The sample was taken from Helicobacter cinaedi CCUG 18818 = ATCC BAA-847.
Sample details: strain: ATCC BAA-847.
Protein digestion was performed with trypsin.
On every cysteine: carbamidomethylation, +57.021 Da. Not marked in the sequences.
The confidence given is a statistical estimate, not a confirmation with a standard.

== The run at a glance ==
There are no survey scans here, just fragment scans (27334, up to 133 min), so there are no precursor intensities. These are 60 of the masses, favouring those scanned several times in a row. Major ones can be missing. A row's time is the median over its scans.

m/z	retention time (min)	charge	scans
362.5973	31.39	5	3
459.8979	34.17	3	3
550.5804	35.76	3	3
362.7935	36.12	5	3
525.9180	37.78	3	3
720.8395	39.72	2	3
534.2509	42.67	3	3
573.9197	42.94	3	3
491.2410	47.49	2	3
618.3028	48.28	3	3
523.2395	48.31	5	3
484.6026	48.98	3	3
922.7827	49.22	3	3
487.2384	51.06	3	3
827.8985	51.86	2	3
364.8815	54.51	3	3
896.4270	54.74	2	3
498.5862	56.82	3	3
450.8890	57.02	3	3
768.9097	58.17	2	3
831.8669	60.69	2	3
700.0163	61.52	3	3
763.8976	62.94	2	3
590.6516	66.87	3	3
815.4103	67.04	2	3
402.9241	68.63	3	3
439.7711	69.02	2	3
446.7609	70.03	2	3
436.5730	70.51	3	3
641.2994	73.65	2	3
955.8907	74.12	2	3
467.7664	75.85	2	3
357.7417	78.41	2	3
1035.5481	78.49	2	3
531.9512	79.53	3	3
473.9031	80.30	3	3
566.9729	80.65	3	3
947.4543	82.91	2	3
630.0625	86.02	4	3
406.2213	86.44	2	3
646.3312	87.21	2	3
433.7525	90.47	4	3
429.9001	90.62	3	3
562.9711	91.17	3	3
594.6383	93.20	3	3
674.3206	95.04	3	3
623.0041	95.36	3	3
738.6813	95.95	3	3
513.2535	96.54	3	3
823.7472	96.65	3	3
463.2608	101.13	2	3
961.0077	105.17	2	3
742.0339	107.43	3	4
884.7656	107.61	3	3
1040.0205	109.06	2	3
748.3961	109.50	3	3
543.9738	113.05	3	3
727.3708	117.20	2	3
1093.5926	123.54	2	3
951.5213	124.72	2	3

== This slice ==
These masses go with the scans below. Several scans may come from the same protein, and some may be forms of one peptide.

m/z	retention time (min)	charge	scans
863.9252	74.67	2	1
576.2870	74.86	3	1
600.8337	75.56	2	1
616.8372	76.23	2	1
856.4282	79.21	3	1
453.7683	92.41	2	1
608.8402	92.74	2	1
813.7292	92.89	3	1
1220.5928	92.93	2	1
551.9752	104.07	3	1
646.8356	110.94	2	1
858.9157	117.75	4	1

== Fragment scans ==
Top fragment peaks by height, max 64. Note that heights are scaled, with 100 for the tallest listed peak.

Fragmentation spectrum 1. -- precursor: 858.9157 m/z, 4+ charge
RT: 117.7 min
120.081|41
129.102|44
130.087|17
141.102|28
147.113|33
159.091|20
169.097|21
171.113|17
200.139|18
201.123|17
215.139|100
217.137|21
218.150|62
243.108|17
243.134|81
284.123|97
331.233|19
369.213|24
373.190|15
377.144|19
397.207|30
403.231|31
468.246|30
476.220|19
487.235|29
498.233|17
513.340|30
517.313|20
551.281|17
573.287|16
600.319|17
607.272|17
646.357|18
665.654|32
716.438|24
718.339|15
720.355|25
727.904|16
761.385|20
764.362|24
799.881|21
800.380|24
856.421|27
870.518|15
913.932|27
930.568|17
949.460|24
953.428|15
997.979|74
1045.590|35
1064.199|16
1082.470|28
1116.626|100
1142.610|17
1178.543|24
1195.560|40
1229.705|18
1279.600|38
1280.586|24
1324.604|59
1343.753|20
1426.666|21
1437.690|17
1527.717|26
Ions assigned: 147.113: y1, 218.150: y2, 331.233: y3, 517.313: y4, 646.357: y5, 761.385: y6, 1178.543: y9, 1279.600: y10, 1426.666: y11, 1527.717: y12, 764.362: y12^2+, 799.881: y13^2+, 856.421: y14^2+, 913.932: y15^2+, 949.460: y16^2+, 997.979: y17^2+, 665.654: y17^3+, 243.134: b2, 718.339: b6, 1195.560: b10, 1324.604: b11, 1437.690: b12, 129.102: y1-H2O, 130.087: y1-NH3, 200.139: y2-H2O, 201.123: y2-NH3, 215.139: a2, 141.102: int. PA-CO, 169.097: int. PA, 284.123: int. PAD, 377.144: int. FDN, 397.207: int. IPAD, 468.246: int. PADLA, 120.081: imm F, 159.091: imm W, 800.380: y13^2+ isotope
Candidates, best first:
  IEFDNVFSKDEIPADLATFTCEKDEWIAK as its M+1 isotope: 99%
Protein: Tyrosine--tRNA ligase (tyrS, A0AAI8MLB8)

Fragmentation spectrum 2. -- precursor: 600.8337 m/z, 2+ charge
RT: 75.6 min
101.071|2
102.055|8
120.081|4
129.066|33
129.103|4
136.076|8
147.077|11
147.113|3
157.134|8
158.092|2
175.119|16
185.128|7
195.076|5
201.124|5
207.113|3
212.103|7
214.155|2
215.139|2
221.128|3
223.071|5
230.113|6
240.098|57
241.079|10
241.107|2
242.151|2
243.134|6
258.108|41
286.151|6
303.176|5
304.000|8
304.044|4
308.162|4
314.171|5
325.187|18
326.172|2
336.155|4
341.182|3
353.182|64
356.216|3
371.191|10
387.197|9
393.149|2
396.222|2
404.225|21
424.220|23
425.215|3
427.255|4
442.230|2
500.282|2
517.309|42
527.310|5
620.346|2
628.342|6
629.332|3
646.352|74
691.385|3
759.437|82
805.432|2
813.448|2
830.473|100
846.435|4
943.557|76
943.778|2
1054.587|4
Ions assigned: 175.119: y1, 303.176: y2, 404.225: y3, 517.309: y4, 646.352: y5, 759.437: y6, 830.473: y7, 943.557: y8, 258.108: b2, 371.191: b3, 442.230: b4, 158.092: y1-NH3, 286.151: y2-NH3, 387.197: y3-NH3, 500.282: y4-NH3, 628.342: y5-H2O, 629.332: y5-NH3, 813.448: y7-NH3, 1054.587: y9-NH3, 527.310: y9-H2O^2+, 240.098: b2-H2O, 241.079: b2-NH3, 353.182: b3-H2O, 424.220: b4-H2O, 102.055: a1, 230.113: a2, 157.134: int. LA-CO, 185.128: int. LA, 214.155: int. QL-CO, 215.139: int. IT, 242.151: int. QL, 243.134: int. LE, 314.171: int. ALE, 356.216: int. LEI, 427.255: int. LALE, 101.071: imm Q
Candidates, best first:
  EQLALEITQR: 99%
Protein: Tyrosine--tRNA ligase (tyrS, A0AAI8MLB8)

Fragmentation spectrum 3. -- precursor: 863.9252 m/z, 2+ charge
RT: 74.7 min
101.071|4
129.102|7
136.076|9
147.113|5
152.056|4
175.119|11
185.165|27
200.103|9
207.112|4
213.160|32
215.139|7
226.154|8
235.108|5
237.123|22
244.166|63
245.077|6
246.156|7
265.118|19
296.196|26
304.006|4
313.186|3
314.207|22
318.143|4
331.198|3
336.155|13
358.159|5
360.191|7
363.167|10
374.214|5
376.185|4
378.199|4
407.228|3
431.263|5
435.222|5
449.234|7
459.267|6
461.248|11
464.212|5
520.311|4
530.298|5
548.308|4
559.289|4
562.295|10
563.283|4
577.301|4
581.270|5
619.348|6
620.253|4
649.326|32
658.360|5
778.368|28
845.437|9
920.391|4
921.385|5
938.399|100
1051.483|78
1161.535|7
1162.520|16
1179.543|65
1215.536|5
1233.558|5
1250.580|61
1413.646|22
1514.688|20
Ions assigned: 175.119: y1, 246.156: y2, 374.214: y3, 461.248: y4, 562.295: y5, 649.326: y6, 778.368: y7, 938.399: y8, 1051.483: y9, 1179.543: y10, 1250.580: y11, 1413.646: y12, 1514.688: y13, 213.160: b2, 314.207: b3, 548.308: b5, 920.391: y8-H2O, 1161.535: y10-H2O, 1162.520: y10-NH3, 581.270: y10-H2O^2+, 1233.558: y11-NH3, 296.196: b3-H2O, 530.298: b5-H2O, 658.360: b6-H2O, 185.165: a2, 520.311: a5, 200.103: int. AQ, 207.112: int. YA-CO, 215.139: int. LT, 235.108: int. YA, 237.123: int. TY-CO, 265.118: int. TY, 313.186: int. AQL, 318.143: int. TYA-H2O, 336.155: int. TYA, 360.191: int. LTY-H2O, 363.167: int. YAQ, 378.199: int. LTY, 464.212: int. TYAQ, 101.071: imm Q, 136.076: imm Y
Candidates, best first:
  VLTYAQLCESTSQAR: 99%
Protein: Tyrosine--tRNA ligase (tyrS, A0AAI8MLB8)

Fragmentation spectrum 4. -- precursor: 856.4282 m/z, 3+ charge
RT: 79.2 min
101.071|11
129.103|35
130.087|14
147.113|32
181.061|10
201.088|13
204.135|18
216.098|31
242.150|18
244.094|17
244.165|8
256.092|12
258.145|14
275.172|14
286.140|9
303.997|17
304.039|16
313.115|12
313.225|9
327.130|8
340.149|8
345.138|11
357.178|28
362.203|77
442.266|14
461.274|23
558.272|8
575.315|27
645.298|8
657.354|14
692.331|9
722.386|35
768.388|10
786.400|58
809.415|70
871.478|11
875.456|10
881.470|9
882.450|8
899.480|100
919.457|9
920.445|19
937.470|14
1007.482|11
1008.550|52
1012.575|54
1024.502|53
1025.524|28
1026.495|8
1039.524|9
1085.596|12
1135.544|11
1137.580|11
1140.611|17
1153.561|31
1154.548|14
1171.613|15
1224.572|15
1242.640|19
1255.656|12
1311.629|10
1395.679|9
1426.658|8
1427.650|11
Ions assigned: 147.113: y1, 275.172: y2, 362.203: y3, 461.274: y4, 575.315: y5, 722.386: y6, 809.415: y7, 937.470: y8, 1024.502: y9, 1153.561: y10, 1224.572: y11, 1311.629: y12, 1426.658: y13, 313.225: b3, 442.266: b4, 657.354: b6, 786.400: b7, 899.480: b8, 1012.575: b9, 1140.611: b10, 1255.656: b11, 129.103: y1-H2O, 130.087: y1-NH3, 258.145: y2-NH3, 919.457: y8-H2O, 920.445: y8-NH3, 1007.482: y9-NH3, 1135.544: y10-H2O, 768.388: b7-H2O, 881.470: b8-H2O, 882.450: b8-NH3, 201.088: int. AE, 216.098: int. SQ, 242.150: int. LQ, 244.094: int. QD, 327.130: int. ESQ-H2O, 345.138: int. ESQ, 357.178: int. LQD, 101.071: imm Q, 1427.650: y13 isotope
Candidates, best first:
  KALESQEILQDSAESQSFNVSQK as its M+1 isotope: 99%
Protein: ABC3 transporter permease C-terminal domain-containing protein (HCBAA847_0576, A0AAI8MLL0)

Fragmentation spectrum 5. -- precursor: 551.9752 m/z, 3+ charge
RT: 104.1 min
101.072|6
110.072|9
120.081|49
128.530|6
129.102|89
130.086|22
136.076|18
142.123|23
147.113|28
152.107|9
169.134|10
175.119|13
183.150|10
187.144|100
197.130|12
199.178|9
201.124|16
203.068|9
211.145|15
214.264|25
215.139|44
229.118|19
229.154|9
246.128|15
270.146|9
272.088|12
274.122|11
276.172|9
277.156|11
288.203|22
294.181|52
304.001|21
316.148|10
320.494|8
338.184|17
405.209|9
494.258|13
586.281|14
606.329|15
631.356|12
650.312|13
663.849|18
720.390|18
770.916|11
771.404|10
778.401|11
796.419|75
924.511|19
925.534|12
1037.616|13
Ions assigned: 147.113: y1, 294.181: y2, 586.281: y4, 796.419: y6, 924.511: y7, 1037.616: y8, 606.329: y10^2+, 663.849: y11^2+, 720.390: y12^2+, 770.916: y13^2+, 215.139: b2, 129.102: y1-H2O, 130.086: y1-NH3, 276.172: y2-H2O, 277.156: y2-NH3, 405.209: y3-H2O, 778.401: y6-H2O, 197.130: b2-H2O, 187.144: a2, 183.150: int. PL-CO, 201.124: int. SL, 203.068: int. DS, 211.145: int. PL, 229.118: int. LD, 316.148: int. LDS, 650.312: int. PLYEF, 120.081: imm F, 136.076: imm Y
Candidates, best first:
  ITLDSSLKPLYEFK: 99%
Protein: Uncharacterized protein (HCCG_00618, A0ABN0B931)

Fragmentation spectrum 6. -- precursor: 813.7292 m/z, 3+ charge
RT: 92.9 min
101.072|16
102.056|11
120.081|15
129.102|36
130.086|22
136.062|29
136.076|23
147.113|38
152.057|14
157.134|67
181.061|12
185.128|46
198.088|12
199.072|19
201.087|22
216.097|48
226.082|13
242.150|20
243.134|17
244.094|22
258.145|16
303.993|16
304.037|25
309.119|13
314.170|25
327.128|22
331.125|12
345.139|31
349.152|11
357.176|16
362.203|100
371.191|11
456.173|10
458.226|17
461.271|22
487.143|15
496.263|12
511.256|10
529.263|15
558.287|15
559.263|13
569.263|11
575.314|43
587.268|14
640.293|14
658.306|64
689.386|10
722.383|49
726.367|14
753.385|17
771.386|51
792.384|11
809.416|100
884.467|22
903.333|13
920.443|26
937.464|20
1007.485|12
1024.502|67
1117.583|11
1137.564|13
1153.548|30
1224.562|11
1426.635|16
Ions assigned: 147.113: y1, 362.203: y3, 461.271: y4, 575.314: y5, 722.383: y6, 809.416: y7, 937.464: y8, 1024.502: y9, 1153.548: y10, 1426.635: y13, 185.128: b2, 314.170: b3, 529.263: b5, 658.306: b6, 771.386: b7, 884.467: b8, 129.102: y1-H2O, 130.086: y1-NH3, 258.145: y2-NH3, 558.287: y5-NH3, 792.384: y7-NH3, 920.443: y8-NH3, 1007.485: y9-NH3, 511.256: b5-H2O, 640.293: b6-H2O, 753.385: b7-H2O, 157.134: a2, 198.088: int. SQ-H2O, 201.087: int. AE, 216.097: int. SQ, 242.150: int. LQ, 243.134: int. LE, 244.094: int. QD, 327.128: int. ESQ-H2O, 331.125: int. QDS, 345.139: int. ESQ, 349.152: int. SFN, 357.176: int. LQD, 371.191: int. QEI, 458.226: int. LESQ, 101.072: imm Q, 102.056: imm E, 120.081: imm F
Candidates, best first:
  ALESQEILQDSAESQSFNVSQK as its M+1 isotope: 99%
Protein: ABC3 transporter permease C-terminal domain-containing protein (HCBAA847_0576, A0AAI8MLL0)

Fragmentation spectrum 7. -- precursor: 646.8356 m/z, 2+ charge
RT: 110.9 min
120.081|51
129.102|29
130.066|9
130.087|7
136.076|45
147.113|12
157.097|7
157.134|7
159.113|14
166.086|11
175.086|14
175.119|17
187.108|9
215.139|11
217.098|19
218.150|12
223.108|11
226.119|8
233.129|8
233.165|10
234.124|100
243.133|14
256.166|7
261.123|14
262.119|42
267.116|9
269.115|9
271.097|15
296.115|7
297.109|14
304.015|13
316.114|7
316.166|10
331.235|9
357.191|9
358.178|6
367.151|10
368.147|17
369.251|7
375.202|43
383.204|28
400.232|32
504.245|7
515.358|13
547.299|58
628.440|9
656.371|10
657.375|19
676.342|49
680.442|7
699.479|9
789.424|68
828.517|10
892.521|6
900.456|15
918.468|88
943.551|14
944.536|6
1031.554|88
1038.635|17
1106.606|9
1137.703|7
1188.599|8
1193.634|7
Ions assigned: 175.119: y1, 400.232: y3, 547.299: y4, 676.342: y5, 789.424: y6, 918.468: y7, 1031.554: y8, 262.119: b2, 375.202: b3, 504.245: b4, 383.204: y3-NH3, 900.456: y7-H2O, 357.191: b3-H2O, 358.178: b3-NH3, 234.124: a2, 215.139: int. LE-CO, 226.119: int. PQ, 243.133: int. LE, 120.081: imm F
Candidates, best first:
  NFLEIEFPQR: 99%
Protein: ABC3 transporter permease C-terminal domain-containing protein (HCBAA847_0576, A0AAI8MLL0)
Another precursor seems to contribute: VSYDEAIALIAK (2+, m/z 646.86): 147.113: y1, 187.108: b2, 218.150: y2, 331.235: y3, 515.358: y5, 628.440: y6, 699.479: y7, 828.517: y8, 943.551: y9, 1106.606: y10, 1193.634: y11

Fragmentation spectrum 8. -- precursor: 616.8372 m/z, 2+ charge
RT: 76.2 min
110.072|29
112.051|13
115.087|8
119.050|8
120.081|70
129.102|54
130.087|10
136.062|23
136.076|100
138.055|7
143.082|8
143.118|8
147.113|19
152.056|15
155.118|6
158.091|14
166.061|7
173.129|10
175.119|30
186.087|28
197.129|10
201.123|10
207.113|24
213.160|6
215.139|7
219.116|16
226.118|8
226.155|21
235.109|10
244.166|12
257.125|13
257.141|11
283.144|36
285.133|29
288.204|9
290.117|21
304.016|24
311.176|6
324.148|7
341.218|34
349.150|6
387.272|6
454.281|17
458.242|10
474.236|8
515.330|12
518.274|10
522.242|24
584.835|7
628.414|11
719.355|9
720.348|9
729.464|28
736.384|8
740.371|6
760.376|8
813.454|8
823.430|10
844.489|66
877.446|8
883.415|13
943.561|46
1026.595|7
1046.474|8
Ions assigned: 175.119: y1, 288.204: y2, 387.272: y3, 515.330: y4, 628.414: y5, 729.464: y6, 844.489: y7, 943.561: y8, 143.082: b2, 290.117: b3, 158.091: y1-NH3, 1026.595: y9-CH4SO, 226.118: b3-CH4SO, 115.087: a2, 584.835: precursor-CH4SO^2+, 341.218: int. LQV
Candidates, best first:
  AAM[+15.9949]VDTLQVLR: 99%
Protein: ABC3 transporter permease C-terminal domain-containing protein (HCBAA847_0576, A0AAI8MLL0)

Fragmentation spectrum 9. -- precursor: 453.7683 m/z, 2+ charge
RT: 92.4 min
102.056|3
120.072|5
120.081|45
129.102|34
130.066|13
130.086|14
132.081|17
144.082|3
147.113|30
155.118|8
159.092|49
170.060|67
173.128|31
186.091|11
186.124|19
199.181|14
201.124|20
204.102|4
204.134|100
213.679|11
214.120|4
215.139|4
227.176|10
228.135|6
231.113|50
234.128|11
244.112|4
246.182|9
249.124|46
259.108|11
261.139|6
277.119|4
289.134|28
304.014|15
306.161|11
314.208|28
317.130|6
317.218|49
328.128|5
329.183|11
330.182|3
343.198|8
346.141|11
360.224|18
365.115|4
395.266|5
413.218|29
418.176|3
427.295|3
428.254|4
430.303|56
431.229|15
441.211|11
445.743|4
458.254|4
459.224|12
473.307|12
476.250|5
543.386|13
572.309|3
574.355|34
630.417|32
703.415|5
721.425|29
Ions assigned: 147.113: y1, 204.134: y2, 317.218: y3, 430.303: y4, 543.386: y5, 630.417: y6, 277.119: b2, 129.102: y1-H2O, 130.086: y1-NH3, 186.124: y2-H2O, 259.108: b2-H2O, 346.141: b3-H2O, 459.224: b4-H2O, 572.309: b5-H2O, 102.056: a1, 249.124: a2, 314.208: int. SIL, 120.081: imm F
Candidates, best first:
  EFSILIGK: 99%
Protein: ABC3 transporter permease C-terminal domain-containing protein (HCBAA847_0576, A0AAI8MLL0)
Another precursor seems to contribute: WFTLNVK (2+, m/z 454.26): 246.182: y2, 360.224: y3, 473.307: y4, 574.355: y5, 721.425: y6

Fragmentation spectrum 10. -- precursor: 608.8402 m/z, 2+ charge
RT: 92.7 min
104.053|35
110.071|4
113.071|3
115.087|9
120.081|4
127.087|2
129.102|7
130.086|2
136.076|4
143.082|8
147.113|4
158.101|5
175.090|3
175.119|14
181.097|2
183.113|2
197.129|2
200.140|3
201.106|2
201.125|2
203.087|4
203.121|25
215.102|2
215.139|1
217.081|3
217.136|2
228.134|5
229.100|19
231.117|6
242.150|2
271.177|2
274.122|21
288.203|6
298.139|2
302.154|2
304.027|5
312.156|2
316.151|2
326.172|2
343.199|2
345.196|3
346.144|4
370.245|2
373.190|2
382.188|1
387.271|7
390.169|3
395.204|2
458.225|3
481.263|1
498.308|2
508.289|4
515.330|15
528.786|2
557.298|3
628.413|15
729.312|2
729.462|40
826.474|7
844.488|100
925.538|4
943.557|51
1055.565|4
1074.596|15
Against scan 8, the neutral mass is about 15.99 Da lighter. The peaks in common include that scan's y1, y2, y3, y4, y5, y6, y7 and y8. Moved by the same mass: scan 8's b3 to 274.122.
Ions assigned: 175.119: y1, 288.203: y2, 387.271: y3, 515.330: y4, 628.413: y5, 729.462: y6, 844.488: y7, 943.557: y8, 1074.596: y9, 143.082: b2, 274.122: b3, 373.190: b4, 271.177: y2-NH3, 370.245: y3-NH3, 498.308: y4-NH3, 826.474: y7-H2O, 925.538: y8-H2O, 115.087: a2, 345.196: a4, 197.129: int. TL-H2O, 200.140: int. QV-CO, 203.121: int. MV-CO, 215.102: int. VD, 215.139: int. TL, 217.081: int. DT, 228.134: int. QV, 231.117: int. MV, 242.150: int. LQ, 298.139: int. VDT-H2O, 302.154: int. AMV, 316.151: int. VDT, 343.199: int. TLQ, 346.144: int. MVD, 458.225: int. DTLQ, 104.053: imm M
Candidates, best first:
  AAMVDTLQVLR: 99%
Protein: ABC3 transporter permease C-terminal domain-containing protein (HCBAA847_0576, A0AAI8MLL0)

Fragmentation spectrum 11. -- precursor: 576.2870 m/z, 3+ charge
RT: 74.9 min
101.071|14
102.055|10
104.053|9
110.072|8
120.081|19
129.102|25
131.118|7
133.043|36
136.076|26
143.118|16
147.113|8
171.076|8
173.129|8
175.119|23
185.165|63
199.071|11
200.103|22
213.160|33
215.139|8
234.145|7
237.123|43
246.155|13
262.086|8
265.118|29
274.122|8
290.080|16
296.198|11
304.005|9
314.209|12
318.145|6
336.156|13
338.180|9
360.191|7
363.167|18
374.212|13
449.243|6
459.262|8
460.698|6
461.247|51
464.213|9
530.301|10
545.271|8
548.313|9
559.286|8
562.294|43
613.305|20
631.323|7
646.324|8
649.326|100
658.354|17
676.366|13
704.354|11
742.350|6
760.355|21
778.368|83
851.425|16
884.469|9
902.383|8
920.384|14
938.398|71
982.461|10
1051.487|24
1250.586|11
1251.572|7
Same neutral mass as scan 3, in a different charge state and at about the same time. Shared peaks include that scan's y3, y4, y5, y6, y7, y8, y9 and y11.
Ions assigned: 175.119: y1, 246.155: y2, 374.212: y3, 461.247: y4, 562.294: y5, 649.326: y6, 778.368: y7, 938.398: y8, 1051.487: y9, 1250.586: y11, 213.160: b2, 314.209: b3, 548.313: b5, 676.366: b6, 545.271: y5-NH3, 760.355: y7-H2O, 920.384: y8-H2O, 460.698: y8-H2O^2+, 296.198: b3-H2O, 459.262: b4-H2O, 530.301: b5-H2O, 658.354: b6-H2O, 185.165: a2, 200.103: int. AQ, 215.139: int. LT, 237.123: int. TY-CO, 262.086: int. CE-CO, 265.118: int. TY, 274.122: int. LC, 290.080: int. CE, 318.145: int. TYA-H2O, 336.156: int. TYA, 363.167: int. YAQ, 464.213: int. TYAQ, 101.071: imm Q, 102.055: imm E, 133.043: imm C(cam), 136.076: imm Y
Candidates, best first:
  VLTYAQLCESTSQAR: 99%
Protein: Tyrosine--tRNA ligase (tyrS, A0AAI8MLB8)

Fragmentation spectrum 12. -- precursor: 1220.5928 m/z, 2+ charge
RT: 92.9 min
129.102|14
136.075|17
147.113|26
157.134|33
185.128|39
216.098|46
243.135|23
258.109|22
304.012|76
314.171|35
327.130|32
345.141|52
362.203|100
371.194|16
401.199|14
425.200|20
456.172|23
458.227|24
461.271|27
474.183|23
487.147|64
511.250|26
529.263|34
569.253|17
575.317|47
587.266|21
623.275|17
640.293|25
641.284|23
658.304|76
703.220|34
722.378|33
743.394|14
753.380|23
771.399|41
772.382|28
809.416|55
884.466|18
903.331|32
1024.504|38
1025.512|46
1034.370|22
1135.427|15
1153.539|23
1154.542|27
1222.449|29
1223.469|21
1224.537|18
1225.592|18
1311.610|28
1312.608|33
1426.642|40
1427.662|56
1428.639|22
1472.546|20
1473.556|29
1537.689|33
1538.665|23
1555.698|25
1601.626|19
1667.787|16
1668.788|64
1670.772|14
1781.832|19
Ions assigned: 147.113: y1, 362.203: y3, 461.271: y4, 575.317: y5, 722.378: y6, 809.416: y7, 1024.504: y9, 1153.539: y10, 1311.610: y12, 1426.642: y13, 1667.787: y15, 185.128: b2, 314.171: b3, 401.199: b4, 529.263: b5, 658.304: b6, 884.466: b8, 129.102: y1-H2O, 1537.689: y14-NH3, 511.250: b5-H2O, 640.293: b6-H2O, 641.284: b6-NH3, 753.380: b7-H2O, 157.134: a2, 216.098: int. SQ, 243.135: int. LE, 258.109: int. QE, 327.130: int. ESQ-H2O, 345.141: int. ESQ, 371.194: int. QEI, 458.227: int. LESQ, 474.183: int. ESQE, 1025.512: y9 isotope, 1154.542: y10 isotope, 1312.608: y12 isotope, 1668.788: y15 isotope
Candidates, best first:
  ALESQEILQDSAESQSFNVSQK as its M+2 isotope: 98%
Protein: ABC3 transporter permease C-terminal domain-containing protein (HCBAA847_0576, A0AAI8MLL0)

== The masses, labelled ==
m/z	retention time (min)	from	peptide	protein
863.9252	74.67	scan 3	VLTYAQLCESTSQAR	tyrS
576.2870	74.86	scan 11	VLTYAQLCESTSQAR	tyrS
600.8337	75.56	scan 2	EQLALEITQR	tyrS
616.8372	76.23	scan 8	AAM[+15.9949]VDTLQVLR	ABC3 transporter permease C-terminal domain-containing protein (A0AAI8MLL0)
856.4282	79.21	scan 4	KALESQEILQDSAESQSFNVSQK as its M+1 isotope	ABC3 transporter permease C-terminal domain-containing protein (A0AAI8MLL0)
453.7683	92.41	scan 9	EFSILIGK	ABC3 transporter permease C-terminal domain-containing protein (A0AAI8MLL0)
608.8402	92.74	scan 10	AAMVDTLQVLR	ABC3 transporter permease C-terminal domain-containing protein (A0AAI8MLL0)
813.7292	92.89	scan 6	ALESQEILQDSAESQSFNVSQK as its M+1 isotope	ABC3 transporter permease C-terminal domain-containing protein (A0AAI8MLL0)
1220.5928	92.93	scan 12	ALESQEILQDSAESQSFNVSQK as its M+2 isotope	ABC3 transporter permease C-terminal domain-containing protein (A0AAI8MLL0)
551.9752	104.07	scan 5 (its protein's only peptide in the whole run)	ITLDSSLKPLYEFK	Uncharacterized protein (A0ABN0B931) (rests on one peptide)
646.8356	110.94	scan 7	NFLEIEFPQR	ABC3 transporter permease C-terminal domain-containing protein (A0AAI8MLL0)
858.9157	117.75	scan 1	IEFDNVFSKDEIPADLATFTCEKDEWIAK as its M+1 isotope	tyrS

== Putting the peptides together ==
- Scans 1, 2, 3 and 11: 3 peptides of Tyrosine--tRNA ligase (tyrS, A0AAI8MLB8). These scans cover residues 294-303 and 315-358 of its 400 residues.
- Scans 4, 6, 7, 8, 9, 10 and 12: 5 peptides of ABC3 transporter permease C-terminal domain-containing protein (HCBAA847_0576, A0AAI8MLL0). These scans cover residues 130-152, 182-189, 279-288 and 434-444 of its 446 residues.